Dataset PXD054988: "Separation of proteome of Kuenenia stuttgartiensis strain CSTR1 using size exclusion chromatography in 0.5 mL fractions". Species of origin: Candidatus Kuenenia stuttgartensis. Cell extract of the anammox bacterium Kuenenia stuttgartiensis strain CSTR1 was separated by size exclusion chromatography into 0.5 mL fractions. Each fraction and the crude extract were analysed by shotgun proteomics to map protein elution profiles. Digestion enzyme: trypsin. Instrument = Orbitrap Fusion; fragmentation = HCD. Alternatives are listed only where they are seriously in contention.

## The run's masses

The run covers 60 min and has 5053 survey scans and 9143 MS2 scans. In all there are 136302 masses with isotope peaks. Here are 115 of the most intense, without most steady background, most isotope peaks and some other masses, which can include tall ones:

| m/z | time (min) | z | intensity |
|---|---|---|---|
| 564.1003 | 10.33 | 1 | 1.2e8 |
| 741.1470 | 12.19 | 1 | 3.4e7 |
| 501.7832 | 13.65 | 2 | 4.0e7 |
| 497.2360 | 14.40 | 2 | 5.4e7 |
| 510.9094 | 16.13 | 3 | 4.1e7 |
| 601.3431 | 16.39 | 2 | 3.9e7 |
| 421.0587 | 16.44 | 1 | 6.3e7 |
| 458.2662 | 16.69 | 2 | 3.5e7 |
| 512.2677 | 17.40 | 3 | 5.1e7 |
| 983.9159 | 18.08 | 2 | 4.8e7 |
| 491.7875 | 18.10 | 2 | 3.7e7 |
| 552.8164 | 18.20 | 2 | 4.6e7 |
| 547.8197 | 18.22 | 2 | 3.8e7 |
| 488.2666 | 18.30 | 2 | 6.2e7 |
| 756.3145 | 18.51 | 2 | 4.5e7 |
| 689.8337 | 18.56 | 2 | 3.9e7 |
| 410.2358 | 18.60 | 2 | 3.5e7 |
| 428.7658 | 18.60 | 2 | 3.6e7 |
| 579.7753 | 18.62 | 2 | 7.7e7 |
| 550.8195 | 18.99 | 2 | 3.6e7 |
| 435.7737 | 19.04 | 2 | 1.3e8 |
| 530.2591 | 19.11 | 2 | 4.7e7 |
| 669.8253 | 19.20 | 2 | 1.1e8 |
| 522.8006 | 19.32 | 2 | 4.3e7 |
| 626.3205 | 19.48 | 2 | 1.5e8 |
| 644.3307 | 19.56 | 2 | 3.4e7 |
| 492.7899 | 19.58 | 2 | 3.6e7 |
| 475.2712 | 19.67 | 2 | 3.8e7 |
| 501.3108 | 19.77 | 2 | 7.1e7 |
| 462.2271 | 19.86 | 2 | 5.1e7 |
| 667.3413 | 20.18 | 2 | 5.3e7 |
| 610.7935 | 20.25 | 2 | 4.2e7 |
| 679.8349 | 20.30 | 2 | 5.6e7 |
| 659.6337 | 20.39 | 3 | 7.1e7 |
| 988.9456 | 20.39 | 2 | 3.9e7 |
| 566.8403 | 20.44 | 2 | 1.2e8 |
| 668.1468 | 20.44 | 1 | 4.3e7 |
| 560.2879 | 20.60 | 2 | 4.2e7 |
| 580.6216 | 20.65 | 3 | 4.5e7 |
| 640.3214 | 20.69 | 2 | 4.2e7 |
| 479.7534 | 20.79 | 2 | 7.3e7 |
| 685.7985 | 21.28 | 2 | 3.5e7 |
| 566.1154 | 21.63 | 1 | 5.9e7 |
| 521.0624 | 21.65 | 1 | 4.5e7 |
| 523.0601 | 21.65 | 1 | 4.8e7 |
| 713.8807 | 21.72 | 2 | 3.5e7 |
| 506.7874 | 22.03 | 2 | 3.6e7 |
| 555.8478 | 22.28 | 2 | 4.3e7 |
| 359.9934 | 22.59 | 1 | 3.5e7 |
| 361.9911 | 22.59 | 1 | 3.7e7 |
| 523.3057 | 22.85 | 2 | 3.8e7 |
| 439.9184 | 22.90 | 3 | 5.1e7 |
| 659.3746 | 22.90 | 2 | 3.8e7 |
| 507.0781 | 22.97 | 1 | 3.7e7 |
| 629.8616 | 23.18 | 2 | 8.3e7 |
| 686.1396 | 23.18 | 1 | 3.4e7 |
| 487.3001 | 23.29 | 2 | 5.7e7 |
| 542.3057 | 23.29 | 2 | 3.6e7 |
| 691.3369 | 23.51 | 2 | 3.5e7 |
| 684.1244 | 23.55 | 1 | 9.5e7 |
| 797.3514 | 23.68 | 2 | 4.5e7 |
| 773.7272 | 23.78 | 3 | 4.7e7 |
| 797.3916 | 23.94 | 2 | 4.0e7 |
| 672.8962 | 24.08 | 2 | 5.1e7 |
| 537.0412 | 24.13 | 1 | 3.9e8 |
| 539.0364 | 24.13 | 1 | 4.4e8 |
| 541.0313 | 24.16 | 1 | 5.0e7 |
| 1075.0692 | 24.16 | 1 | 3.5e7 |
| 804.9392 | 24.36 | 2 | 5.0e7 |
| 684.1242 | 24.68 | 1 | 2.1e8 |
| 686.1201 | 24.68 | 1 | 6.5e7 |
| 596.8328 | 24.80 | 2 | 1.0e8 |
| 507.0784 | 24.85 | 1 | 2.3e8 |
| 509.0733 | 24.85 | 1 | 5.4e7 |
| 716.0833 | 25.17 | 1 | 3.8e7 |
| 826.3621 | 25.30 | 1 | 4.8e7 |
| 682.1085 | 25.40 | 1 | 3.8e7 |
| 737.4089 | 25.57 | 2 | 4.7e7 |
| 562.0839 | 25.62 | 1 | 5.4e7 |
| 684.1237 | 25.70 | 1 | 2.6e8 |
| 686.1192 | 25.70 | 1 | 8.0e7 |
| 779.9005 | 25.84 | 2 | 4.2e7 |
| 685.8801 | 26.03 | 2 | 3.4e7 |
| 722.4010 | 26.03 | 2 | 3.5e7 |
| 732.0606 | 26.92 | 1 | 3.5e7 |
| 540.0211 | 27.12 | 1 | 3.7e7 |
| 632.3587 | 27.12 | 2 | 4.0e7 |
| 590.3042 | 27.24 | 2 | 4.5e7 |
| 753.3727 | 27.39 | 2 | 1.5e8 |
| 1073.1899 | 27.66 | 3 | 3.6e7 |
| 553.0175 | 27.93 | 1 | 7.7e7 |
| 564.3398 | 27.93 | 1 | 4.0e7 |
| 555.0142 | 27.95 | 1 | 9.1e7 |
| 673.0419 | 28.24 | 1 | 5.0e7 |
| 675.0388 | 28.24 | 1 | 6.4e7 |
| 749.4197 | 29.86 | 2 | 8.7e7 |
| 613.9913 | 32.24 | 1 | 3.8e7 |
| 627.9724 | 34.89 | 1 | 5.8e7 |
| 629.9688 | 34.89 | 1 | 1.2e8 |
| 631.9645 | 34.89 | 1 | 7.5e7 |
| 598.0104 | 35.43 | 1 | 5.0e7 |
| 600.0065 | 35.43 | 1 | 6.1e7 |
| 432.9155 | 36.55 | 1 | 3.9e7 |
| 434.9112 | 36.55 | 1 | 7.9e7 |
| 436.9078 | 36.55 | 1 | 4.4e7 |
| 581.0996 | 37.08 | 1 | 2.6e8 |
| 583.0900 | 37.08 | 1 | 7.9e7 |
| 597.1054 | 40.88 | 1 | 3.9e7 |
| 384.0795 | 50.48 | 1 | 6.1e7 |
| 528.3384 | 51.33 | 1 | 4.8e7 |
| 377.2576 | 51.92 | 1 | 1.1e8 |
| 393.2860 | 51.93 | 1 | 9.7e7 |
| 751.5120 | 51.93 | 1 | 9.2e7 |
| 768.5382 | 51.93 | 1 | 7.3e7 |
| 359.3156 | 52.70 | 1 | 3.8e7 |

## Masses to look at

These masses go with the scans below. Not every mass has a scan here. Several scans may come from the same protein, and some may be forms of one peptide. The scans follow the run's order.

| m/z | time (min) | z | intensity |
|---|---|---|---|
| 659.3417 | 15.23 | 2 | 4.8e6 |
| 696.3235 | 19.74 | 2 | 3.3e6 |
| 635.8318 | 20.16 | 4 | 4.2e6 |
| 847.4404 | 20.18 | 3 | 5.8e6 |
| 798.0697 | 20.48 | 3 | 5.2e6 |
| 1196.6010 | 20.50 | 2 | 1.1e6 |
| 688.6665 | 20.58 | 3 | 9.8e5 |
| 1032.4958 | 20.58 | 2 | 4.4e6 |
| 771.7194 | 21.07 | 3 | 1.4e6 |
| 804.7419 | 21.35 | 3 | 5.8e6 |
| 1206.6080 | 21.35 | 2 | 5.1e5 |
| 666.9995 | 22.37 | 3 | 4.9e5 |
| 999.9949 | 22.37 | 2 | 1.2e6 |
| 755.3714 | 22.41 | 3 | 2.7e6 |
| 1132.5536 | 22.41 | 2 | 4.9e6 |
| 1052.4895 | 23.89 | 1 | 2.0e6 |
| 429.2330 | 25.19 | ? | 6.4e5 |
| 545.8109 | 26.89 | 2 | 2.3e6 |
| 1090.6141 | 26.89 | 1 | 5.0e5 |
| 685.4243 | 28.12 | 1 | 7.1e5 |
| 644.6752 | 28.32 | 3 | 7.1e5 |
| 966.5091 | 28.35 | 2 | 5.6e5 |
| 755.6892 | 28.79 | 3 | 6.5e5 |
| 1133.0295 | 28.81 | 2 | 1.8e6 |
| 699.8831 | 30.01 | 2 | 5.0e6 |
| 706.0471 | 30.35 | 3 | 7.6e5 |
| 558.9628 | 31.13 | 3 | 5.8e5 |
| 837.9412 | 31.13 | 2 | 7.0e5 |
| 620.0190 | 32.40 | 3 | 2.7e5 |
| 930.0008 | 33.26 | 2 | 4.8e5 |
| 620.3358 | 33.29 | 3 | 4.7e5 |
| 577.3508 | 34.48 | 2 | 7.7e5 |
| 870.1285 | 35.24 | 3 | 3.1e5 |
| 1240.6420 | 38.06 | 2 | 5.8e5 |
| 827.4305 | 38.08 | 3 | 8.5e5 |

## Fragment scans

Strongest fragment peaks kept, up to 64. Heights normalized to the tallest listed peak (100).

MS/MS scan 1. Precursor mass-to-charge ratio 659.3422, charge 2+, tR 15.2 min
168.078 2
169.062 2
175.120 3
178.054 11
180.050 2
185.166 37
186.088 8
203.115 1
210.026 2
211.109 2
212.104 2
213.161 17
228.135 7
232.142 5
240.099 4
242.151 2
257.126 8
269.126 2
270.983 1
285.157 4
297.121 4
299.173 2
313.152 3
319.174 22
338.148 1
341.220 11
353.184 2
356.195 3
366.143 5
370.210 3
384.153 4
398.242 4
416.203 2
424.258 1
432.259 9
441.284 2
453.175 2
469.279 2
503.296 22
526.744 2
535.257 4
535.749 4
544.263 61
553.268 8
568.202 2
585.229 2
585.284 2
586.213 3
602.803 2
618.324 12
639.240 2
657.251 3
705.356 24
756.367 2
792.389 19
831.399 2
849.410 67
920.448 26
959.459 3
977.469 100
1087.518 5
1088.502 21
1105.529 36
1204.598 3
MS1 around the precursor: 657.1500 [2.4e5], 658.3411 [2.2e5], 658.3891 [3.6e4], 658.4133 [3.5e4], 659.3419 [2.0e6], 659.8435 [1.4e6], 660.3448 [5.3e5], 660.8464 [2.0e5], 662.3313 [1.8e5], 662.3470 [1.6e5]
Fragment ions: y1 175.120; a2 185.166; internal QG 186.088; b2 213.161; internal VQ 228.135; y2 232.142; internal QGA 257.126; internal VQG 285.157; y3 319.174; b3 341.220; y7²⁺ 353.184; internal VQGA 356.195; b4 398.242; y9-H2O²⁺ 416.203; y4 432.259; a5 441.284; b5 469.279; y5 503.296; y12-H2O²⁺ 544.263; y12²⁺ 553.268; y13²⁺ 602.803; y6 618.324; y7 705.356; y8 792.389; y9-H2O 831.399; y9 849.410; y10 920.448; y11-H2O 959.459; y11 977.469; y12-H2O 1087.518; y12-NH3 1088.502; y12 1105.529; y13 1204.598
Ranking:
1. IVQGAGSSDAISGR, 99%
Source protein: Chaperonin GroEL (groEL_3, A0A2C9CFG1, Kuenenia stuttgartiensis)

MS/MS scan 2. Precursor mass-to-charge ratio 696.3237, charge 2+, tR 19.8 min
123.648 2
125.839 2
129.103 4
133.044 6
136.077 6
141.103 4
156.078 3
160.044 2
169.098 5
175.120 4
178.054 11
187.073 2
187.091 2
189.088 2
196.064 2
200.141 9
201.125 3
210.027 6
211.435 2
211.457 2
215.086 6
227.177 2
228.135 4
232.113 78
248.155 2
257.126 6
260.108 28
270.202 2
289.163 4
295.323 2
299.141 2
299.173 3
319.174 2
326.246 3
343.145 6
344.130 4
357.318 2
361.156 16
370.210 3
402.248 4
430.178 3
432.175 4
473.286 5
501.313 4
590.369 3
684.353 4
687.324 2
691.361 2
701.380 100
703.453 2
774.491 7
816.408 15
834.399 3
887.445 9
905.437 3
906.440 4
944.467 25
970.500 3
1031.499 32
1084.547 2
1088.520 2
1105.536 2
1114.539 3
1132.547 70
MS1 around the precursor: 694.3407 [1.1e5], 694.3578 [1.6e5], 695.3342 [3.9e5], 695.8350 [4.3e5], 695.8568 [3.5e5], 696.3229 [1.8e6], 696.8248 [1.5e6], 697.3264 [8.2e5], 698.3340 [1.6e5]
Fragment ions: a1 133.044; y1 175.120; internal AD 187.073; internal TS 189.088; internal LN-CO 200.141; internal VT 201.125; internal LN 228.135; a2 232.113; b2 260.108; y2 289.163; internal ALN 299.173; b3-H2O 343.145; internal DPM 344.130; b3 361.156; y3 402.248; b4-H2O 430.178; y4 473.286; y6-NH3 684.353; prec-H2O²⁺ 687.324; y6 701.380; y7 816.408; y8 887.445; y9 944.467; y10 1031.499; y11-H2O 1114.539; y11 1132.547
Ranking:
1. C[Carbamidomethyl]VTSGADPMALNR, 99%
Source protein: Chaperonin GroEL (groEL_3, A0A2C9CFG1, Kuenenia stuttgartiensis)

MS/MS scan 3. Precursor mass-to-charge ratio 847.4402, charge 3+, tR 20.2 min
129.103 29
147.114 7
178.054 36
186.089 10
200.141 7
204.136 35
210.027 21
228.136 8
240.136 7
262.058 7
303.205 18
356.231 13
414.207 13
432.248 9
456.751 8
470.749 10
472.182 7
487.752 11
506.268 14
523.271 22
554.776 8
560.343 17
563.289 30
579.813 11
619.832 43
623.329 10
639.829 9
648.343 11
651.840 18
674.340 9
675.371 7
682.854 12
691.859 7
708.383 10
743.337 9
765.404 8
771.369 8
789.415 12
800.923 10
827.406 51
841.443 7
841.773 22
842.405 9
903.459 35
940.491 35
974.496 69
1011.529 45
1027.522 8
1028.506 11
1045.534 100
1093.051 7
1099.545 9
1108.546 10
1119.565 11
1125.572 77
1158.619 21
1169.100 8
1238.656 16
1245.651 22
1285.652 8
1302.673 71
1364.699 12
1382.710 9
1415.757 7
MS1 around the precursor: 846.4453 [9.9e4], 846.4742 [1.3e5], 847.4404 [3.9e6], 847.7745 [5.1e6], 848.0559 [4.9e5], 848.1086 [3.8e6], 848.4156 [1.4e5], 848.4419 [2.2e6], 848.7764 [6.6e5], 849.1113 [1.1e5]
Fragment ions: y1-H2O 129.103; y1 147.114; internal AN 186.089; internal VQ-CO 200.141; y2 204.136; internal VQ 228.136; y3 303.205; b3 356.231; b7²⁺ 414.207; y4 432.248; b8²⁺ 470.749; internal NQND 472.182; y9²⁺ 487.752; b9²⁺ 506.268; y10²⁺ 523.271; b10-NH3²⁺ 554.776; y5 560.343; b10²⁺ 563.289; y11²⁺ 579.813; b11²⁺ 619.832; y12²⁺ 623.329; b12-NH3²⁺ 639.829; b12²⁺ 648.343; y13²⁺ 651.840; y6 675.371; b13-H2O²⁺ 682.854; b13²⁺ 691.859; y14²⁺ 708.383; y15²⁺ 765.404; y7 789.415; y16²⁺ 800.923; b7 827.406; prec-H2O³⁺ 841.443; prec-NH3³⁺ 841.773; y8 903.459; b8 940.491; y9 974.496; b9 1011.529; y10-H2O 1027.522; y10-NH3 1028.506; y10 1045.534; y21²⁺ 1093.051; b10-NH3 1108.546; b21²⁺ 1119.565; b10 1125.572; y11 1158.619; b22²⁺ 1169.100; b11 1238.656; y12 1245.651; y13-NH3 1285.652; y13 1302.673; b13-H2O 1364.699; b13 1382.710; y14 1415.757
Ranking:
1. KVQNQNDIANIGSIAANNDKEVGK, 99%
Source protein: Chaperonin GroEL (groEL_3, A0A2C9CFG1, Kuenenia stuttgartiensis)

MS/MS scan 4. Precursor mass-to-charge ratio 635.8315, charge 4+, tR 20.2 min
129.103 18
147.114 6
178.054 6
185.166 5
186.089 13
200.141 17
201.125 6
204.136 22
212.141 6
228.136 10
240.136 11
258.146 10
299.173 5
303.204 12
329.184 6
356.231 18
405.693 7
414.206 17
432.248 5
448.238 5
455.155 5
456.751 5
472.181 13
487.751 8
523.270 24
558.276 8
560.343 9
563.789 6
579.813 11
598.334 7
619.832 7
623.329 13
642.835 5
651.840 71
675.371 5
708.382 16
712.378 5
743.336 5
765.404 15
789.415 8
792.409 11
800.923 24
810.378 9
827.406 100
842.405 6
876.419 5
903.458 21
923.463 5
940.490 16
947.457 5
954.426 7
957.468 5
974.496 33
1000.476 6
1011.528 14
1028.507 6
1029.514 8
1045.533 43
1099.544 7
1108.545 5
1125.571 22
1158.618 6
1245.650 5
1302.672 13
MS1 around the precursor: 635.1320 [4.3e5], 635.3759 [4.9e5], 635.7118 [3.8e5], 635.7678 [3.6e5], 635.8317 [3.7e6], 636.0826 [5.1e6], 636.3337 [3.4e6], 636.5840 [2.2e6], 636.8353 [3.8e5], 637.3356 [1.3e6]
The same neutral mass as scan 3, at another charge and at about the same time. Shared peaks include scan 3's y11²⁺, y12, y12²⁺, y13, y13²⁺, y14²⁺, y15²⁺ and y16²⁺.
Fragment ions: y1-H2O 129.103; y1 147.114; internal AN 186.089; internal VQ-CO 200.141; internal SI 201.125; y2 204.136; internal VQ 228.136; internal KE-H2O 240.136; internal KE 258.146; internal IAN 299.173; y3 303.204; y6-H2O²⁺ 329.184; b3 356.231; b7-NH3²⁺ 405.693; b7²⁺ 414.206; y4 432.248; internal NQND 472.181; y9²⁺ 487.751; y10²⁺ 523.270; y5 560.343; y11²⁺ 579.813; b5 598.334; b11²⁺ 619.832; y12²⁺ 623.329; y13-H2O²⁺ 642.835; y13²⁺ 651.840; y6 675.371; y14²⁺ 708.382; b6 712.378; y15²⁺ 765.404; y7 789.415; y16-NH3²⁺ 792.409; y16²⁺ 800.923; b7-NH3 810.378; b7 827.406; y8 903.458; b8-NH3 923.463; b8 940.490; y9-NH3 957.468; y9 974.496; b9 1011.528; y10-NH3 1028.507; y10 1045.533; b10-NH3 1108.545; b10 1125.571; y11 1158.618; y12 1245.650; y13 1302.672
Ranking:
1. KVQNQNDIANIGSIAANNDKEVGK, 99%
Source protein: Chaperonin GroEL (groEL_3, A0A2C9CFG1, Kuenenia stuttgartiensis)

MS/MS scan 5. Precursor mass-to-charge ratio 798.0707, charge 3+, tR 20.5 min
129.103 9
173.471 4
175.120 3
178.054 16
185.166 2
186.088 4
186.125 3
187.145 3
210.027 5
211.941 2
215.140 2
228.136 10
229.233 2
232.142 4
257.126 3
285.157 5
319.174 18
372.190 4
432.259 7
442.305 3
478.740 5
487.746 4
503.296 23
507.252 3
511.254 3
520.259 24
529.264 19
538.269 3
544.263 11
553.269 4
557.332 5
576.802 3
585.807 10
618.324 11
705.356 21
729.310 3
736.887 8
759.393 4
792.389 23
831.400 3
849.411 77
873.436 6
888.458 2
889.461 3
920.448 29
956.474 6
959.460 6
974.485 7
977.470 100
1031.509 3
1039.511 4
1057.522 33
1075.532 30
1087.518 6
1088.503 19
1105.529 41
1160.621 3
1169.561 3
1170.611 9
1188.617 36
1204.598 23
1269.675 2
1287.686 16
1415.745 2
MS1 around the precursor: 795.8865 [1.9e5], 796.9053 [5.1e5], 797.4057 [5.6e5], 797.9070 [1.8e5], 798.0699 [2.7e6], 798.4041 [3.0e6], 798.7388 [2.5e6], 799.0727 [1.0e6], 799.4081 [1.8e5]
Compared with scan 1, this peptide measures about 1074.52 Da heavier. Shared peaks include that scan's y7, y8, y9, y10, y11, y12, y12²⁺ and y13. Shifted by that mass: that scan's b2 to 1287.686 (b12 here), b3 to 1415.745 (b13 here).
Fragment ions: y1 175.120; internal QG 186.088; internal TI-CO 187.145; internal TI 215.140; internal VQ 228.136; y2 232.142; internal QGA 257.126; internal VQG 285.157; y3 319.174; y4 432.259; b4 442.305; b9-H2O²⁺ 478.740; b9²⁺ 487.746; y5 503.296; b10-H2O²⁺ 529.264; b10²⁺ 538.269; y12-H2O²⁺ 544.263; y12²⁺ 553.269; b5 557.332; b11-H2O²⁺ 585.807; y6 618.324; y7 705.356; b14²⁺ 736.887; b7 759.393; y8 792.389; y9-H2O 831.400; y9 849.411; b8 873.436; y10 920.448; b9-H2O 956.474; y11-H2O 959.460; b9 974.485; y11 977.470; b10-H2O 1057.522; b10 1075.532; y12-H2O 1087.518; y12-NH3 1088.503; y12 1105.529; a11 1160.621; b11-H2O 1170.611; b11 1188.617; y13 1204.598; b12-H2O 1269.675; b12 1287.686; b13 1415.745
Ranking:
1. KVTIDSDNTTIVQGAGSSDAISGR, 99%
Source protein: Chaperonin GroEL (groEL_3, A0A2C9CFG1, Kuenenia stuttgartiensis)

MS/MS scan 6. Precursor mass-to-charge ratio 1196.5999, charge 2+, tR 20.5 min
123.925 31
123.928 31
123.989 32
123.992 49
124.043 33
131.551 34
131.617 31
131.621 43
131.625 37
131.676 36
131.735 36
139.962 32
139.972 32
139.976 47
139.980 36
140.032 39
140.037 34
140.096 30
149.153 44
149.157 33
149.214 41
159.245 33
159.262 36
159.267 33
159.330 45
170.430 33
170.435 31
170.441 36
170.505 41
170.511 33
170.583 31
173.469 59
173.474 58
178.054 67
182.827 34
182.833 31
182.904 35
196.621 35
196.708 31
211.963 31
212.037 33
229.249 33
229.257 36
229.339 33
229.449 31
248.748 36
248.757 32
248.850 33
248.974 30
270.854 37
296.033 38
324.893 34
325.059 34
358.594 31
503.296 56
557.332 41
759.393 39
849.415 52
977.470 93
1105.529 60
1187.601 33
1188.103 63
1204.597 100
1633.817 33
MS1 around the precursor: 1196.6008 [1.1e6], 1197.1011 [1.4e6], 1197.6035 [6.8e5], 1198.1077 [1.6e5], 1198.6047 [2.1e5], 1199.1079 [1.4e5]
The same neutral mass as scan 5, in a different charge state and at about the same time. The peaks in common include scan 5's b5, b7, y5, y9, y11, y12 and y13.
Fragment ions: y5 503.296; b5 557.332; b7 759.393; y9 849.415; y11 977.470; y12 1105.529; prec-H2O²⁺ 1187.601; prec-NH3²⁺ 1188.103; y13 1204.597; y17 1633.817
Ranking:
1. KVTIDSDNTTIVQGAGSSDAISGR, 90%
Source protein: Chaperonin GroEL (groEL_3, A0A2C9CFG1, Kuenenia stuttgartiensis)

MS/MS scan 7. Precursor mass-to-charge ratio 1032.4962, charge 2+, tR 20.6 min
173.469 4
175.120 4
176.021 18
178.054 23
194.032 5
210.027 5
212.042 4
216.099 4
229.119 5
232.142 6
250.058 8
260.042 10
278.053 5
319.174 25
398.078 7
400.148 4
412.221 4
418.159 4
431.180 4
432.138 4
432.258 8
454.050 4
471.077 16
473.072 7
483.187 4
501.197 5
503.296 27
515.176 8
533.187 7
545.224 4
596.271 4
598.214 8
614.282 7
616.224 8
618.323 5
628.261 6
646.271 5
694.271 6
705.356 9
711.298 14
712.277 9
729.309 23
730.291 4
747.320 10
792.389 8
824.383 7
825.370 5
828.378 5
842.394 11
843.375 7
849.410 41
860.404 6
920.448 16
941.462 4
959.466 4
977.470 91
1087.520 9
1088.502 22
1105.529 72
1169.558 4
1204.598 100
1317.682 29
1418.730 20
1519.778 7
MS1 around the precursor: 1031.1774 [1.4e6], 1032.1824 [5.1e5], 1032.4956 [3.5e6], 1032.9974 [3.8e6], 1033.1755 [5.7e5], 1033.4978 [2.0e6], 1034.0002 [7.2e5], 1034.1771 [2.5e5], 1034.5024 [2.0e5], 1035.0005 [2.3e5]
Relative to scan 6, the neutral mass is about 328.21 Da lighter. Recurring here: scan 6's y5, y9, y11, y12 and y13. Shifted by that mass: that scan's b5 to 229.119 (b2 here), b7 to 431.180 (b4 here).
Fragment ions: y1 175.120; internal NT 216.099; b2 229.119; y2 232.142; y3 319.174; internal SDNT 418.159; b4 431.180; internal DSDN 432.138; y4 432.258; y5 503.296; b5 545.224; y6 618.323; b6-H2O 628.261; b6 646.271; y7 705.356; b7-H2O 729.309; b7-NH3 730.291; b7 747.320; y8 792.389; b8-H2O 842.394; b8-NH3 843.375; y9 849.410; b8 860.404; y10 920.448; b9-H2O 941.462; b9 959.466; y11 977.470; y12-NH3 1088.502; y12 1105.529; y13 1204.598; y14 1317.682; y15 1418.730; y16 1519.778
Ranking:
1. IDSDNTTIVQGAGSSDAISGR, 99%
Source protein: Chaperonin GroEL (groEL_3, A0A2C9CFG1, Kuenenia stuttgartiensis)

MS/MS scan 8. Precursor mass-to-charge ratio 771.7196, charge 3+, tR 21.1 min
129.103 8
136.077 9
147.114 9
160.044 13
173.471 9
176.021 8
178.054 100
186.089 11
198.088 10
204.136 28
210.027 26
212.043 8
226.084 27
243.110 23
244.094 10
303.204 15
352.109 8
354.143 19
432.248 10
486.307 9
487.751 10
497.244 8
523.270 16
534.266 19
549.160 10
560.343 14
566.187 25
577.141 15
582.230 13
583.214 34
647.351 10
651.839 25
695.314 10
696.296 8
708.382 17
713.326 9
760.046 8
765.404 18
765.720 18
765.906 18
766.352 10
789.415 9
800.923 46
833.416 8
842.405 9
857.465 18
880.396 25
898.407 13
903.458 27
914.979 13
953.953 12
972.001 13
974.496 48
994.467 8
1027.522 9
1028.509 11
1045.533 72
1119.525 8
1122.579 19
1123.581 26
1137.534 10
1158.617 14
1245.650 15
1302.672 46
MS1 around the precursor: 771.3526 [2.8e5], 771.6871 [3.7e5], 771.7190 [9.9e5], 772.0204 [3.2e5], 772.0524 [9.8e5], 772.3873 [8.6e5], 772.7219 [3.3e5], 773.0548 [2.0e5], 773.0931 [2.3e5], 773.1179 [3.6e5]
Relative to scan 4, this peptide measures about 227.16 Da lighter. Recurring here: that scan's y10²⁺, y11, y12, y13, y13²⁺, y14²⁺, y15²⁺ and y16²⁺. Shifted by that mass: scan 4's b8 to 713.326 (b6 here), b10 to 898.407 (b8 here).
Fragment ions: y1-H2O 129.103; y1 147.114; internal AN 186.089; y2 204.136; b2-NH3 226.084; b2 243.110; y3 303.204; b3-NH3 354.143; y4 432.248; y9²⁺ 487.751; y10²⁺ 523.270; y5 560.343; b5-H2O 582.230; b5-NH3 583.214; y13²⁺ 651.839; b6-H2O 695.314; b6-NH3 696.296; y14²⁺ 708.382; b6 713.326; y15²⁺ 765.404; prec-H2O³⁺ 765.720; y15²⁺ isotope 765.906; b7-H2O 766.352; y7 789.415; y16²⁺ 800.923; y17²⁺ 857.465; b8-H2O 880.396; b8 898.407; y8 903.458; y18²⁺ 914.979; y19²⁺ 972.001; y9 974.496; b9-NH3 994.467; y10-H2O 1027.522; y10-NH3 1028.509; y10 1045.533; b11-H2O 1137.534; y11 1158.617; y12 1245.650; y13 1302.672
Ranking:
1. QNQNDIANIGSIAANNDKEVGK, 99%
Source protein: Chaperonin GroEL (groEL_3, A0A2C9CFG1, Kuenenia stuttgartiensis)

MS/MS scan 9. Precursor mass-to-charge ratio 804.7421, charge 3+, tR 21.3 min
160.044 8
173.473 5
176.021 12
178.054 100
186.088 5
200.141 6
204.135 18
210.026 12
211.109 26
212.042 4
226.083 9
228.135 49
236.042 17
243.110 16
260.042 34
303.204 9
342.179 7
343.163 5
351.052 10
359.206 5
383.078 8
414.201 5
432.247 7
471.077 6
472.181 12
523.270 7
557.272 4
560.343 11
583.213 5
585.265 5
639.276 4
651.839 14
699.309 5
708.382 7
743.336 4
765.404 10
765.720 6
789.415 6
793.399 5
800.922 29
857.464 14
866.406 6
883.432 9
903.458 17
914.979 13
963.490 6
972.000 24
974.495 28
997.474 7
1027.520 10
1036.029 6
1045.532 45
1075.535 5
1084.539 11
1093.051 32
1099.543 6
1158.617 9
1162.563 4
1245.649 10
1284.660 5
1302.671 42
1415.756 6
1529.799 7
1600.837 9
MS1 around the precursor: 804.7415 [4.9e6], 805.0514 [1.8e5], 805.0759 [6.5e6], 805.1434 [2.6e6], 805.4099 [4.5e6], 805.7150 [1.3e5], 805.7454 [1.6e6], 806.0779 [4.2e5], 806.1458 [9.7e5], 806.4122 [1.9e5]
Compared with scan 8, this peptide measures about 99.07 Da heavier. The peaks in common include scan 8's y13, y13²⁺, y14²⁺, y15²⁺, y16²⁺, y17²⁺, y18²⁺ and y19²⁺. Moved by the same mass: scan 8's b2 to 342.179 (b3 here), b8 to 997.474 (b9 here).
Fragment ions: internal AN 186.088; a2 200.141; y2 204.135; b2-NH3 211.109; b2 228.135; internal QN 243.110; y3 303.204; b3 342.179; internal NDI 343.163; internal NDIA 414.201; y4 432.247; internal NQND 472.181; y10²⁺ 523.270; y5 560.343; y13²⁺ 651.839; b6 699.309; y14²⁺ 708.382; y15²⁺ 765.404; y7 789.415; y16²⁺ 800.922; y17²⁺ 857.464; b8-NH3 866.406; b8 883.432; y8 903.458; y18²⁺ 914.979; y19-NH3²⁺ 963.490; y19²⁺ 972.000; y9 974.495; b9 997.474; y10-H2O 1027.520; y20²⁺ 1036.029; y10 1045.532; y21-NH3²⁺ 1084.539; y21²⁺ 1093.051; y11 1158.617; y12 1245.649; y13-H2O 1284.660; y13 1302.671; y14 1415.756; y15 1529.799; y16 1600.837
Ranking:
1. VQNQNDIANIGSIAANNDKEVGK, 99%
Source protein: Chaperonin GroEL (groEL_3, A0A2C9CFG1, Kuenenia stuttgartiensis)

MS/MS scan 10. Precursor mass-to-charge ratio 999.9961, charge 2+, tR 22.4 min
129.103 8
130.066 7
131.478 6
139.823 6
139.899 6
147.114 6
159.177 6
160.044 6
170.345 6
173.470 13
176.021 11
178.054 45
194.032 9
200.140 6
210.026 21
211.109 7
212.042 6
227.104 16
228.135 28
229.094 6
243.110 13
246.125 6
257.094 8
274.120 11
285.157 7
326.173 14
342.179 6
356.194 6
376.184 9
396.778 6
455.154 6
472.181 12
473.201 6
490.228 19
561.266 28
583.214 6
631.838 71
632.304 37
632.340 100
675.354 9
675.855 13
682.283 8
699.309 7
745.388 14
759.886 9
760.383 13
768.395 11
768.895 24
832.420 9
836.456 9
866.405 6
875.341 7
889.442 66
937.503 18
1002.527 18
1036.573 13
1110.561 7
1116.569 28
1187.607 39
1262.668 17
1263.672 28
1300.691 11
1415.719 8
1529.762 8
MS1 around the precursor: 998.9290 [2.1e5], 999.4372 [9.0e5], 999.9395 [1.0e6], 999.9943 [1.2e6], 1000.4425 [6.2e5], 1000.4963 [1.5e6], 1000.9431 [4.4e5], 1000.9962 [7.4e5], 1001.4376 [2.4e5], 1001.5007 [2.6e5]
Against scan 9, the neutral mass is about 413.23 Da lighter. Shared peaks include that scan's b2, b3 and b6. Shifted by that mass: scan 9's y5 to 147.114 (y1 here), y7 to 376.184 (y3 here), y8 to 490.228 (y4 here), y9 to 561.266 (y5 here), y10 to 632.304 (y6 here).
Fragment ions: y1-H2O 129.103; y1 147.114; a2 200.140; b2-NH3 211.109; b2 228.135; internal NIG 285.157; b3 342.179; internal ANIG 356.194; y3 376.184; internal NQND 472.181; y4-NH3 473.201; y4 490.228; y5 561.266; y6 632.304; b6-NH3 682.283; b6 699.309; y7 745.388; y8 832.420; b8-NH3 866.405; y9 889.442; y10 1002.527; b10 1110.561; y11 1116.569; y12 1187.607; y13 1300.691; y14 1415.719; y15 1529.762
Ranking:
1. VQNQNDIANIGSIAANNDK, 99%
Source protein: Chaperonin GroEL (groEL_3, A0A2C9CFG1, Kuenenia stuttgartiensis)

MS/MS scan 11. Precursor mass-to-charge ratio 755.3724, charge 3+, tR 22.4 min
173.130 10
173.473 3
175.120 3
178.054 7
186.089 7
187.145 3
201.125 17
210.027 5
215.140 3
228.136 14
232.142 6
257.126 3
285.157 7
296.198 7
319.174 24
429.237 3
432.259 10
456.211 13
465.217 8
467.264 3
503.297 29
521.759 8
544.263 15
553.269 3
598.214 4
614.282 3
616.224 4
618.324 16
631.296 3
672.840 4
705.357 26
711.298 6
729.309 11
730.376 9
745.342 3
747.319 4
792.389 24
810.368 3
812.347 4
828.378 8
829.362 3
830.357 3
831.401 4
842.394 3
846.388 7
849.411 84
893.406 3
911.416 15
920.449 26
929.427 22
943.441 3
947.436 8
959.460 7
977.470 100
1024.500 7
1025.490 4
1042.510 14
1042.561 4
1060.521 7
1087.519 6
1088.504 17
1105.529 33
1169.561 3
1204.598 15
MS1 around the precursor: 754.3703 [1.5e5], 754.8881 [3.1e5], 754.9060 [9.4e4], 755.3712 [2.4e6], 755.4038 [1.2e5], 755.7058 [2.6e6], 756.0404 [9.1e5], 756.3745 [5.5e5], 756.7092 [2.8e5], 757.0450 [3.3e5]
Against scan 6, this peptide measures about 128.09 Da lighter. The peaks in common include scan 6's y5, y9, y11, y12 and y13. Shifted by that mass: that scan's b5 to 429.237 (b4 here), b7 to 631.296 (b6 here).
Fragment ions: a2 173.130; y1 175.120; internal QG 186.089; internal TI-CO 187.145; b2 201.125; internal TI 215.140; internal VQ 228.136; y2 232.142; internal QGA 257.126; internal VQG 285.157; b3-H2O 296.198; y3 319.174; b4 429.237; y4 432.259; y5 503.297; y12-H2O²⁺ 544.263; y12²⁺ 553.269; y6 618.324; b6 631.296; y7 705.357; b7 745.342; y8 792.389; b8-H2O 828.378; b8-NH3 829.362; y9-H2O 831.401; b8 846.388; y9 849.411; y10 920.449; b9-H2O 929.427; b9 947.436; y11-H2O 959.460; y11 977.470; b10-H2O 1042.510; b10 1060.521; y12-H2O 1087.519; y12-NH3 1088.504; y12 1105.529; y13 1204.598
Ranking:
1. VTIDSDNTTIVQGAGSSDAISGR, 99%
Source protein: Chaperonin GroEL (groEL_3, A0A2C9CFG1, Kuenenia stuttgartiensis)

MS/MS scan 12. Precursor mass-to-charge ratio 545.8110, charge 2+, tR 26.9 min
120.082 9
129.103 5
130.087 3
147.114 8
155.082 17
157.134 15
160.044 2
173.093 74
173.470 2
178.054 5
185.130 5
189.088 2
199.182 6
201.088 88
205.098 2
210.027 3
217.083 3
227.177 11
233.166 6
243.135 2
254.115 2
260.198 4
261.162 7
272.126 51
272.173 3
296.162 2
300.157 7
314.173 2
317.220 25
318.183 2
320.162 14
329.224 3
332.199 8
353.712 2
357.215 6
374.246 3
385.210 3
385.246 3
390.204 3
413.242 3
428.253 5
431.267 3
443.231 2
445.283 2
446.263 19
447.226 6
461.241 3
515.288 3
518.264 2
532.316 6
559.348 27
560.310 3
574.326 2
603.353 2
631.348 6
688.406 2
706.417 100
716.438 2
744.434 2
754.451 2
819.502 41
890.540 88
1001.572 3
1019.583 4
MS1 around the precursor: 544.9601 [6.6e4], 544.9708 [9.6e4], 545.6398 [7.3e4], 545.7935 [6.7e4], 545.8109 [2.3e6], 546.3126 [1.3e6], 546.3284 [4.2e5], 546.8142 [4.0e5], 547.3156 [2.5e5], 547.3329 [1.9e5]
Fragment ions: imm(F) 120.082; y1-H2O 129.103; y1-NH3 130.087; y1 147.114; internal AI-CO 157.134; a2 173.093; internal AI 185.130; b2 201.088; internal IF-CO 233.166; internal LE 243.135; b3-H2O 254.115; y2 260.198; internal IF 261.162; b3 272.126; internal EAI-H2O 296.162; internal LEG 300.157; internal EAI 314.173; y3 317.220; internal AIF 332.199; y6²⁺ 353.712; a4 357.215; internal IFL 374.246; b4 385.210; internal FLE 390.204; internal LEGL 413.242; y4-H2O 428.253; internal AIFL 445.283; y4 446.263; internal FLEG 447.226; internal EAIF 461.241; y5 559.348; y6-H2O 688.406; y6 706.417; y7 819.502; y8 890.540; y9-H2O 1001.572; y9 1019.583
Ranking:
1. AEAIFLEGLK, 99%
Source protein: Chaperonin GroEL (groEL_3, A0A2C9CFG1, Kuenenia stuttgartiensis)

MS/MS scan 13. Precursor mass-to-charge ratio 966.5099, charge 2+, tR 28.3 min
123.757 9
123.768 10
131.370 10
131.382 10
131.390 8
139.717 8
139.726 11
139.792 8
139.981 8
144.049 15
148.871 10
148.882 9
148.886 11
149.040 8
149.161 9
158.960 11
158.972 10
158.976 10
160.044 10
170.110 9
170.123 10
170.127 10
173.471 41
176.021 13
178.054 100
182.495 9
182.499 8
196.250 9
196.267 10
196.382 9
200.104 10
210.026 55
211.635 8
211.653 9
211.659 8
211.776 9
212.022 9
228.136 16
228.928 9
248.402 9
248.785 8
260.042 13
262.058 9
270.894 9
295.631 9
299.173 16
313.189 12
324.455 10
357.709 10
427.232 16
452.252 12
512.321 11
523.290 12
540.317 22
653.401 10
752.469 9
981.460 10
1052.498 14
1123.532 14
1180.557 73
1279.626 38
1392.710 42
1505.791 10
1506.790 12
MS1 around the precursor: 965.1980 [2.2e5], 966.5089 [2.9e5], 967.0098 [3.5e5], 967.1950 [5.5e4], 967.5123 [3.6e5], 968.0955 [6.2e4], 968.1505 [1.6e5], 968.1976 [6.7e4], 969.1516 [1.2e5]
Fragment ions: internal GAA 200.104; b3 228.136; b4 299.173; internal IAQ 313.189; b5 427.232; a6 512.321; b6-NH3 523.290; b6 540.317; b7 653.401; b8 752.469; y8 981.460; y9 1052.498; y10 1123.532; y11 1180.557; y12 1279.626; y13 1392.710; y14 1505.791; y14 isotope 1506.790
Ranking:
1. GGIAQILVGAATESEMKEK, 99%
Source protein: Chaperonin GroEL (groEL_3, A0A2C9CFG1, Kuenenia stuttgartiensis)

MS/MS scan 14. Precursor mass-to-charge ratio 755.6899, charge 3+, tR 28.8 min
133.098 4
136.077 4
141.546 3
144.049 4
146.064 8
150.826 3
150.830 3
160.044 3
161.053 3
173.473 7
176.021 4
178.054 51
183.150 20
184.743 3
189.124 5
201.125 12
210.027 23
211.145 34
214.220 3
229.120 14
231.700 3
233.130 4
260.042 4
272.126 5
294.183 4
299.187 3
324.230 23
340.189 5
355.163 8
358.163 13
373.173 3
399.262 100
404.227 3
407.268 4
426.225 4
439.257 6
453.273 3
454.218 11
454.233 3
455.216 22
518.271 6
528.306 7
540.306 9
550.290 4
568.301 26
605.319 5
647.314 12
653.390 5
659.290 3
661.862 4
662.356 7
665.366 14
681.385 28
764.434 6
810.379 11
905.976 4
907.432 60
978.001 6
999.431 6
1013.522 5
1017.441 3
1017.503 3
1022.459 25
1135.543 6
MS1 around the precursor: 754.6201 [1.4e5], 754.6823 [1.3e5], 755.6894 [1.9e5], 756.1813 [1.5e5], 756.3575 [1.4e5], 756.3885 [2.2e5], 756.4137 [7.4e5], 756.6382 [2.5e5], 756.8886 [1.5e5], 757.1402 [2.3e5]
Fragment ions: imm(Y) 136.077; b3 272.126; b4-H2O 355.163; b4 373.173; y4 404.227; internal LIDP 439.257; y8²⁺ 454.218; b5-H2O 454.233; y5 518.271; y6 647.314; y7 810.379; y8 907.432; b10-H2O 999.431; b10 1017.441; y9 1022.459; y10 1135.543
Ranking:
1. DGVTVADETELIDPYENTGAR, 99%
Source protein: Chaperonin GroEL (groEL_3, A0A2C9CFG1, Kuenenia stuttgartiensis)

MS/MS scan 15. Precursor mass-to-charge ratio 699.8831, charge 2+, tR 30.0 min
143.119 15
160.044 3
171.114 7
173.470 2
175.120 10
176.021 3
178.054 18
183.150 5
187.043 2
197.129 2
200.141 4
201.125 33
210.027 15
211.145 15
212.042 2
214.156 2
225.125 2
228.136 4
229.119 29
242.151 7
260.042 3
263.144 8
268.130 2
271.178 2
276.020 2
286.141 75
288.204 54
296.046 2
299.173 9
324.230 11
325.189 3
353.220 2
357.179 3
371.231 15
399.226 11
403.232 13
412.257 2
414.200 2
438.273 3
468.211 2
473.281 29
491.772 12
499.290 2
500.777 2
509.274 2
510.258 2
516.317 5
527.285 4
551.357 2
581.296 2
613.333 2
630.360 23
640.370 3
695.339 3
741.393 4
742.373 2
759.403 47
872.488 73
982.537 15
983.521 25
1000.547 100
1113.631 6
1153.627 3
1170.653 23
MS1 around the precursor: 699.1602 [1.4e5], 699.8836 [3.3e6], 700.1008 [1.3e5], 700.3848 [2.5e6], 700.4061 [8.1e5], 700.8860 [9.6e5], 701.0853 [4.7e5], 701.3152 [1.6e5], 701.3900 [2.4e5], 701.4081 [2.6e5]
Fragment ions: internal LG-CO 143.119; internal LG 171.114; y1 175.120; internal NI-CO 200.141; a2 201.125; internal IQ-CO 214.156; internal NI 228.136; b2 229.119; internal IQ 242.151; b3-H2O 268.130; y2-NH3 271.178; b3 286.141; y2 288.204; internal GIQ 299.173; internal LEN 357.179; a4 371.231; b4 399.226; y3 403.232; internal LGIQ 412.257; y8-H2O²⁺ 491.772; y4-NH3 499.290; y8²⁺ 500.777; b5-H2O 509.274; b5-NH3 510.258; y4 516.317; b5 527.285; y5-NH3 613.333; y5 630.360; b6 640.370; y6-H2O 741.393; y6-NH3 742.373; y6 759.403; y7 872.488; y8-H2O 982.537; y8-NH3 983.521; y8 1000.547; y9 1113.631; y10-NH3 1153.627; y10 1170.653
Ranking:
1. DLGIQLENIDIR, 99%
Source protein: Chaperonin GroEL (groEL_3, A0A2C9CFG1, Kuenenia stuttgartiensis)

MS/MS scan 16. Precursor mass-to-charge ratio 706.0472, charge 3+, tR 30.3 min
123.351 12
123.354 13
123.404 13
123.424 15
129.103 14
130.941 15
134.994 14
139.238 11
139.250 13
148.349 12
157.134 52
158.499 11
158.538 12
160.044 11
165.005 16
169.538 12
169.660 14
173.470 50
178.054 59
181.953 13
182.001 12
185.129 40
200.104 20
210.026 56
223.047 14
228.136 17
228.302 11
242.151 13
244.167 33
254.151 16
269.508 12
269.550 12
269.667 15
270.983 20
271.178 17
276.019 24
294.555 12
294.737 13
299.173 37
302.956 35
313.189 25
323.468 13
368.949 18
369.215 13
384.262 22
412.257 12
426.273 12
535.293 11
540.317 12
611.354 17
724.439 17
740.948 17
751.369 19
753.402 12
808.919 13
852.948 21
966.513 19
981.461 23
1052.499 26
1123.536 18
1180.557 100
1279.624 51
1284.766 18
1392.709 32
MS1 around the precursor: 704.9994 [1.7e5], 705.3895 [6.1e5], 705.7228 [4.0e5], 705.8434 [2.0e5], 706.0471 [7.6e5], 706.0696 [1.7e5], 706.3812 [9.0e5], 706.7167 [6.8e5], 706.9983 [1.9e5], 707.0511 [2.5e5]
Compared with scan 13, the neutral mass is about 184.11 Da heavier. Shared peaks include that scan's y8, y9, y10, y11, y12 and y13. Shifted by that mass: that scan's b3 to 412.257 (b5 here), b5 to 611.354 (b7 here), b6 to 724.439 (b8 here).
Fragment ions: y1-H2O 129.103; a2 157.134; b2 185.129; internal GAA 200.104; internal GGI 228.136; b3 242.151; a4 271.178; b4 299.173; internal IAQ 313.189; a5 384.262; b5 412.257; internal IAQI 426.273; y4 535.293; b7 611.354; b8 724.439; y6 751.369; y14²⁺ 753.402; y15-NH3²⁺ 808.919; y16²⁺ 852.948; y19²⁺ 966.513; y8 981.461; y9 1052.499; y10 1123.536; y11 1180.557; y12 1279.624; y13 1392.709
Ranking:
1. LAGGIAQILVGAATESEMKEK, 99%
Source protein: Chaperonin GroEL (groEL_3, A0A2C9CFG1, Kuenenia stuttgartiensis)

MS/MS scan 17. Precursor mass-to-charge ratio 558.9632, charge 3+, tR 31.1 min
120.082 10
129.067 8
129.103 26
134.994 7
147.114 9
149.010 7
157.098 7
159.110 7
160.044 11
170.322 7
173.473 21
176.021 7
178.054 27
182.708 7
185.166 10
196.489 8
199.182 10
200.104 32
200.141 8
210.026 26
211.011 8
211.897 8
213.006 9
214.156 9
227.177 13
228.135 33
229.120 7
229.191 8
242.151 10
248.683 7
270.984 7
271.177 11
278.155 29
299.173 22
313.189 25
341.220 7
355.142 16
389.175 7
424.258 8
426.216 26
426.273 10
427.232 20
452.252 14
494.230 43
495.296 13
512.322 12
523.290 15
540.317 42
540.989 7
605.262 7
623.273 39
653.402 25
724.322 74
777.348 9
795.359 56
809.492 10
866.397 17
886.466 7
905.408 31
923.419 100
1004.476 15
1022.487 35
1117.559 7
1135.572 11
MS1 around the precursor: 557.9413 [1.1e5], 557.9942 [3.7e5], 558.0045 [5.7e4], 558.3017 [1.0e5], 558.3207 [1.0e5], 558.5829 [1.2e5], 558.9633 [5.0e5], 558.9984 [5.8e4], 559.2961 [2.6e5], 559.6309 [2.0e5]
Relative to scan 13, this peptide measures about 257.14 Da lighter. Recurring here: that scan's b3, b4, b5, b6 and b7. Shifted by that mass: that scan's y8 to 724.322 (y6 here), y9 to 795.359 (y7 here), y10 to 866.397 (y8 here), y11 to 923.419 (y9 here), y12 to 1022.487 (y10 here).
Fragment ions: internal GA 129.067; y1-H2O 129.103; y1 147.114; internal VG 157.098; internal IL-CO 199.182; internal AQ 200.104; a3 200.141; internal QI-CO 214.156; internal IL 227.177; b3 228.135; internal QI 242.151; a4 271.177; y2 278.155; b4 299.173; internal IAQ 313.189; internal LVGA 341.220; y7-H2O²⁺ 389.175; internal IAQI 426.273; b5 427.232; y4 494.230; a6 512.322; b6-NH3 523.290; b6 540.317; y5-H2O 605.262; y5 623.273; b7 653.402; y6 724.322; y7-H2O 777.348; y7 795.359; b9 809.492; y8 866.397; y9-H2O 905.408; y9 923.419; y10-H2O 1004.476; y10 1022.487; y11-H2O 1117.559; y11 1135.572
Ranking:
1. GGIAQILVGAATESEMK, 99%
Source protein: Chaperonin GroEL (groEL_3, A0A2C9CFG1, Kuenenia stuttgartiensis)

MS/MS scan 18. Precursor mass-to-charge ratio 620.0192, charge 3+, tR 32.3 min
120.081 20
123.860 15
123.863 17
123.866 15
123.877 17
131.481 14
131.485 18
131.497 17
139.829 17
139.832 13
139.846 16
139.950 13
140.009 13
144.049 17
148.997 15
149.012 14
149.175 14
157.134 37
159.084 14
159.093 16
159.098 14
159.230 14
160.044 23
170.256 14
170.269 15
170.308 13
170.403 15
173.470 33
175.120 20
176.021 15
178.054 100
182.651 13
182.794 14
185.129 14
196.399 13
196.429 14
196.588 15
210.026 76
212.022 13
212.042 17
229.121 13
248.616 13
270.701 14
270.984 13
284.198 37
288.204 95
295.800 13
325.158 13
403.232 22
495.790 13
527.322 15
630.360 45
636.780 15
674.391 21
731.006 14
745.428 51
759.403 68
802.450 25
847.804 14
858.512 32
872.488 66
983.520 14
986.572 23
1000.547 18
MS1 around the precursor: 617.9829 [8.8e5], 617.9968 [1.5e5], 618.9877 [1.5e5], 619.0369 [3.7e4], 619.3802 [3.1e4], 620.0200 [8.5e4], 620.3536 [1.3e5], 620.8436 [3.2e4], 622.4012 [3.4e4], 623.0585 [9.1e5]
Against scan 15, this peptide measures about 459.28 Da heavier. Recurring here: that scan's y1, y2, y3, y5, y6, y7 and y8. Shifted by that mass: that scan's b3 to 745.428 (b7 here), b4 to 858.512 (b8 here), b5 to 986.572 (b9 here).
Fragment ions: imm(F) 120.081; a2 157.134; y1 175.120; b2 185.129; internal LGI 284.198; y2 288.204; y3 403.232; y5 630.360; b7 745.428; y6 759.403; b8 858.512; y7 872.488; y8-NH3 983.520; b9 986.572; y8 1000.547
Ranking:
1. AIFKDLGIQLENIDIR, 99%
Source protein: Chaperonin GroEL (groEL_3, A0A2C9CFG1, Kuenenia stuttgartiensis)

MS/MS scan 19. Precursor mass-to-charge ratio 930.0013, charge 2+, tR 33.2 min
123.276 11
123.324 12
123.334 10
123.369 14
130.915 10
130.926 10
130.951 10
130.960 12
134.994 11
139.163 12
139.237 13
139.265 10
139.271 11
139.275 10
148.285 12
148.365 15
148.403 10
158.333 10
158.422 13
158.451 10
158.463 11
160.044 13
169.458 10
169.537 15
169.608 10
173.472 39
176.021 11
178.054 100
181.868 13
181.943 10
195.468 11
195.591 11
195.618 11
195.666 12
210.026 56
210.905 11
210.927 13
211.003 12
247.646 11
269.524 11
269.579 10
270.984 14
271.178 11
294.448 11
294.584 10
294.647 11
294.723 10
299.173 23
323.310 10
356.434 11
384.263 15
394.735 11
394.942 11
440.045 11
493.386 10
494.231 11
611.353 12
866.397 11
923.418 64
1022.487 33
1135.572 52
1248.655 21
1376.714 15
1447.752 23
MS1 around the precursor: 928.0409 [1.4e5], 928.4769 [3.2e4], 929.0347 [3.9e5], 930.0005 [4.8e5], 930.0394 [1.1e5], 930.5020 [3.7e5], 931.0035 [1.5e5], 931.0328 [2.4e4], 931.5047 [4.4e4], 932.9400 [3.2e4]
Compared with scan 17, this peptide measures about 184.12 Da heavier. Shared peaks include scan 17's y4, y8, y9, y10 and y11. Shifted by that mass: scan 17's b5 to 611.353 (b7 here).
Fragment ions: a4 271.178; b4 299.173; y4 494.231; b7 611.353; y8 866.397; y9 923.418; y10 1022.487; y11 1135.572; y12 1248.655; y13 1376.714; y14 1447.752
Ranking:
1. LAGGIAQILVGAATESEMK, 99%
Source protein: Chaperonin GroEL (groEL_3, A0A2C9CFG1, Kuenenia stuttgartiensis)

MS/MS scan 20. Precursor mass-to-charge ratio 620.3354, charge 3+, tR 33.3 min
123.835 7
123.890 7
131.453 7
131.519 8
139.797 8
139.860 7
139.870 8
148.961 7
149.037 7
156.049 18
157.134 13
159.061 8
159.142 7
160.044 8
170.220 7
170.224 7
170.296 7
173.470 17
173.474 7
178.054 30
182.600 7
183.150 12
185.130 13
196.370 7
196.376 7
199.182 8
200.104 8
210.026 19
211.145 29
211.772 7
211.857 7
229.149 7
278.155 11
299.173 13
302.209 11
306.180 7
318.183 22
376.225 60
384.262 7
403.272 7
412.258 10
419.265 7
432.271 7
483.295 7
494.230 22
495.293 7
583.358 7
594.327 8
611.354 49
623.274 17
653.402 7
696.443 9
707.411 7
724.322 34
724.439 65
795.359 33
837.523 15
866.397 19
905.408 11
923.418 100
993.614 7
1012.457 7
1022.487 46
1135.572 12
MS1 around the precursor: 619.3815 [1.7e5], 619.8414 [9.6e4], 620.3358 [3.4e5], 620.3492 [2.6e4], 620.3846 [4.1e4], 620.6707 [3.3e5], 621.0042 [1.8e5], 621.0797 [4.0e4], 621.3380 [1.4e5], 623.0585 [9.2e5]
Same neutral mass as scan 19, in a different charge state and at about the same time. Shared peaks include that scan's b4, b7, y4, y8, y9, y10 and y11.
Fragment ions: a2 157.134; b2 185.130; internal AQ 200.104; y2 278.155; b4 299.173; a5 384.262; b5 412.258; b6 483.295; y4 494.230; a7 583.358; b7-NH3 594.327; b7 611.354; y5 623.274; a8 696.443; b8-NH3 707.411; y6 724.322; b8 724.439; y7 795.359; b9 837.523; y8 866.397; y9-H2O 905.408; y9 923.418; b11 993.614; y10 1022.487; y11 1135.572
Ranking:
1. LAGGIAQILVGAATESEMK, 99%
Source protein: Chaperonin GroEL (groEL_3, A0A2C9CFG1, Kuenenia stuttgartiensis)

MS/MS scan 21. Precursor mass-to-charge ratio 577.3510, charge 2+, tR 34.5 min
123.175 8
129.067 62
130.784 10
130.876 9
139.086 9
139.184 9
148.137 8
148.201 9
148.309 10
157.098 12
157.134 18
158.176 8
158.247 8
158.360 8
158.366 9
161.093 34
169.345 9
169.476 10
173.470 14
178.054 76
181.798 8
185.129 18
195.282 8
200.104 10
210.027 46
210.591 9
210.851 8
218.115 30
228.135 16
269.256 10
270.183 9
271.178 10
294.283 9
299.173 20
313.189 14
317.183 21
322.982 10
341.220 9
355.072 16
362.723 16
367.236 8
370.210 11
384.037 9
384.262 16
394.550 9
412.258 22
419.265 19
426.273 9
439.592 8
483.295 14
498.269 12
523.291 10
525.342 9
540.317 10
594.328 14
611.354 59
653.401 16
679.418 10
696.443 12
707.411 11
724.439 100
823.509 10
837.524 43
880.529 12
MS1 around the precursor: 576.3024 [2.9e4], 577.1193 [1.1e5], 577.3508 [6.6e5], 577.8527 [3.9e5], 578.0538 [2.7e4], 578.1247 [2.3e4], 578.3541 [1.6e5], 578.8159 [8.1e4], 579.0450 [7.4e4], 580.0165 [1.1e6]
Against scan 20, this peptide measures about 705.30 Da lighter. Recurring here: scan 20's b2, b4, b5, b6, b7, b8 and b9. Shifted by that mass: scan 20's y9 to 218.115 (y3 here), y10 to 317.183 (y4 here).
Fragment ions: a2 157.134; y2 161.093; b2 185.129; y3-H2O 200.104; y3 218.115; internal GGI 228.135; internal LVG 270.183; a4 271.178; b4 299.173; internal IAQ 313.189; y4 317.183; internal LVGA 341.220; internal GIAQ 370.210; a5 384.262; b5 412.258; internal IAQI 426.273; b6 483.295; b7-NH3 594.328; b7 611.354; a8 696.443; b8-NH3 707.411; b8 724.439; b9 837.524
Ranking:
1. LAGGIAQILVGAA, 99%
Source protein: Chaperonin GroEL (groEL_3, A0A2C9CFG1, Kuenenia stuttgartiensis)

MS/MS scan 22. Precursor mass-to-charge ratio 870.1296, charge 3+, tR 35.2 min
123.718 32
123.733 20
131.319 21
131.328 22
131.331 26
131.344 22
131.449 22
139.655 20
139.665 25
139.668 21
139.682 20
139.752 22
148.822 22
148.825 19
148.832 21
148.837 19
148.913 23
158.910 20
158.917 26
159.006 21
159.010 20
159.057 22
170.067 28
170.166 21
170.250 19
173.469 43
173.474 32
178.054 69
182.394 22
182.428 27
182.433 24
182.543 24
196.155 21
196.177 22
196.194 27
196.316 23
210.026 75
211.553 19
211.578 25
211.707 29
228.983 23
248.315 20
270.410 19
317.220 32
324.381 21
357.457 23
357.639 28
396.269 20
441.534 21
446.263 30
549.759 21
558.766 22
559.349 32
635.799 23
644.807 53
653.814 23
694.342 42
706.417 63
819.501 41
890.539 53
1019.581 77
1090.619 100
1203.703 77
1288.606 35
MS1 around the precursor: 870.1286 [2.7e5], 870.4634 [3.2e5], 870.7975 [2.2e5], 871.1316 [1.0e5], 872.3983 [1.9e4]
Relative to scan 12, this peptide measures about 1517.76 Da heavier. The peaks in common include scan 12's y3, y4, y5, y6, y7, y8 and y9.
Fragment ions: y3 317.220; y4 446.263; b12-H2O²⁺ 558.766; y5 559.349; b14-H2O²⁺ 644.807; b14²⁺ 653.814; b15-H2O²⁺ 694.342; y6 706.417; y7 819.501; y8 890.539; y9 1019.581; y10 1090.619; y11 1203.703; b14-H2O 1288.606
Ranking:
1. KTSDVAGDGTTTATVLAEAIFLEGLK, 90%
Source protein: Chaperonin GroEL (groEL_3, A0A2C9CFG1, Kuenenia stuttgartiensis)

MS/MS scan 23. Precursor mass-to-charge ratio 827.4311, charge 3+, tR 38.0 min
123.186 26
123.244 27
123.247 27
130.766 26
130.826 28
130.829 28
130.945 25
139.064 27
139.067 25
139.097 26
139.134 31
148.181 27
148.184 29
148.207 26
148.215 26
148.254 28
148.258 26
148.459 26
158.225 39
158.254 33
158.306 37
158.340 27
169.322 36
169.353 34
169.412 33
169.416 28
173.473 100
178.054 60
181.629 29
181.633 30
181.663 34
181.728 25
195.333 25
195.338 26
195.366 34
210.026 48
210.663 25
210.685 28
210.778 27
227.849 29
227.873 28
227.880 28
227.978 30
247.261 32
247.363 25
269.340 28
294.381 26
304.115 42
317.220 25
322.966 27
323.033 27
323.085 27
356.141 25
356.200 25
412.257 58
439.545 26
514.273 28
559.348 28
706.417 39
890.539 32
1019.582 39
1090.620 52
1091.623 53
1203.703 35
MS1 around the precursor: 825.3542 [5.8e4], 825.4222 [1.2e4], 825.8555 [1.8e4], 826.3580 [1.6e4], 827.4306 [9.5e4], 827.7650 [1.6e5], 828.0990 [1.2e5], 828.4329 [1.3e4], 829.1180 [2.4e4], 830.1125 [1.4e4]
Compared with scan 22, this peptide measures about 128.10 Da lighter. Recurring here: that scan's y3, y5, y6, y8, y9, y10 and y11.
Fragment ions: b3 304.115; y3 317.220; y5 559.348; y6 706.417; y8 890.539; y9 1019.582; y10 1090.620; y10 isotope 1091.623; y11 1203.703
Ranking:
1. TSDVAGDGTTTATVLAEAIFLEGLK, 90%
Source protein: Chaperonin GroEL (groEL_3, A0A2C9CFG1, Kuenenia stuttgartiensis)

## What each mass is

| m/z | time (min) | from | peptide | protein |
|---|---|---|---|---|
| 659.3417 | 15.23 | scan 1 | IVQGAGSSDAISGR | Chaperonin GroEL (A0A2C9CFG1) |
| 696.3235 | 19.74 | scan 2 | C[Carbamidomethyl]VTSGADPMALNR | Chaperonin GroEL (A0A2C9CFG1) |
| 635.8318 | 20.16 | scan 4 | KVQNQNDIANIGSIAANNDKEVGK | Chaperonin GroEL (A0A2C9CFG1) |
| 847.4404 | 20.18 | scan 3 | KVQNQNDIANIGSIAANNDKEVGK | Chaperonin GroEL (A0A2C9CFG1) |
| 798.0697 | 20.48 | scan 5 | KVTIDSDNTTIVQGAGSSDAISGR | Chaperonin GroEL (A0A2C9CFG1) |
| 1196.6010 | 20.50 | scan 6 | KVTIDSDNTTIVQGAGSSDAISGR | Chaperonin GroEL (A0A2C9CFG1) |
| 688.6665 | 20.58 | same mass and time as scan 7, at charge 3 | IDSDNTTIVQGAGSSDAISGR | Chaperonin GroEL (A0A2C9CFG1) |
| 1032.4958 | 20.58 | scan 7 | IDSDNTTIVQGAGSSDAISGR | Chaperonin GroEL (A0A2C9CFG1) |
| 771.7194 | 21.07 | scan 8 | QNQNDIANIGSIAANNDKEVGK | Chaperonin GroEL (A0A2C9CFG1) |
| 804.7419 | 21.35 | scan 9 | VQNQNDIANIGSIAANNDKEVGK | Chaperonin GroEL (A0A2C9CFG1) |
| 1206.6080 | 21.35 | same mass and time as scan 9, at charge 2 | VQNQNDIANIGSIAANNDKEVGK | Chaperonin GroEL (A0A2C9CFG1) |
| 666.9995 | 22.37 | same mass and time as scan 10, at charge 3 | VQNQNDIANIGSIAANNDK | Chaperonin GroEL (A0A2C9CFG1) |
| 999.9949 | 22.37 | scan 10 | VQNQNDIANIGSIAANNDK | Chaperonin GroEL (A0A2C9CFG1) |
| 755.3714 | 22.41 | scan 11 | VTIDSDNTTIVQGAGSSDAISGR | Chaperonin GroEL (A0A2C9CFG1) |
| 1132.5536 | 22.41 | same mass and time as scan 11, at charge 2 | VTIDSDNTTIVQGAGSSDAISGR | Chaperonin GroEL (A0A2C9CFG1) |
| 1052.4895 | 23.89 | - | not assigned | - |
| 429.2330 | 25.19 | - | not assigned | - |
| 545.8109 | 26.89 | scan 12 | AEAIFLEGLK | Chaperonin GroEL (A0A2C9CFG1) |
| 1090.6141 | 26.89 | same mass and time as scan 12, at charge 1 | AEAIFLEGLK | Chaperonin GroEL (A0A2C9CFG1) |
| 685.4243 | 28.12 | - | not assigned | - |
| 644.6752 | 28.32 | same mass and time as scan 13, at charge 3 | GGIAQILVGAATESEMKEK | Chaperonin GroEL (A0A2C9CFG1) |
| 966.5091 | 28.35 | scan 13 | GGIAQILVGAATESEMKEK | Chaperonin GroEL (A0A2C9CFG1) |
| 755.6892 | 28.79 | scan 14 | DGVTVADETELIDPYENTGAR | Chaperonin GroEL (A0A2C9CFG1) |
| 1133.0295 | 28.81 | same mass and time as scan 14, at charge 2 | DGVTVADETELIDPYENTGAR | Chaperonin GroEL (A0A2C9CFG1) |
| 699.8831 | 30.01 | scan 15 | DLGIQLENIDIR | Chaperonin GroEL (A0A2C9CFG1) |
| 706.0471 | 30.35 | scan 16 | LAGGIAQILVGAATESEMKEK | Chaperonin GroEL (A0A2C9CFG1) |
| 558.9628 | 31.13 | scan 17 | GGIAQILVGAATESEMK | Chaperonin GroEL (A0A2C9CFG1) |
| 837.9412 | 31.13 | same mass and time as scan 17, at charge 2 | GGIAQILVGAATESEMK | Chaperonin GroEL (A0A2C9CFG1) |
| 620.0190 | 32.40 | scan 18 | AIFKDLGIQLENIDIR | Chaperonin GroEL (A0A2C9CFG1) |
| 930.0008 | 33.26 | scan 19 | LAGGIAQILVGAATESEMK | Chaperonin GroEL (A0A2C9CFG1) |
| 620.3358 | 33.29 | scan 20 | LAGGIAQILVGAATESEMK | Chaperonin GroEL (A0A2C9CFG1) |
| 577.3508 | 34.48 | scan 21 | LAGGIAQILVGAA | Chaperonin GroEL (A0A2C9CFG1) |
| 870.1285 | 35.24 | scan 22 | KTSDVAGDGTTTATVLAEAIFLEGLK | Chaperonin GroEL (A0A2C9CFG1) |
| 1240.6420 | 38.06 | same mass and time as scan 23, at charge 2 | TSDVAGDGTTTATVLAEAIFLEGLK | Chaperonin GroEL (A0A2C9CFG1) |
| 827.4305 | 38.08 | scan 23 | TSDVAGDGTTTATVLAEAIFLEGLK | Chaperonin GroEL (A0A2C9CFG1) |

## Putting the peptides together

- Scans 1, 2, 3, 4, 5, 6, 7, 8, 9, 10, 11, 12, 13, 14, 15, 16, 17, 18, 19, 20, 21, 22 and 23: 20 peptides of Chaperonin GroEL (groEL_3, A0A2C9CFG1, Kuenenia stuttgartiensis). These scans cover residues 51-71, 79-117, 136-159, 299-314, 321-344 and 371-391 of its 556 residues.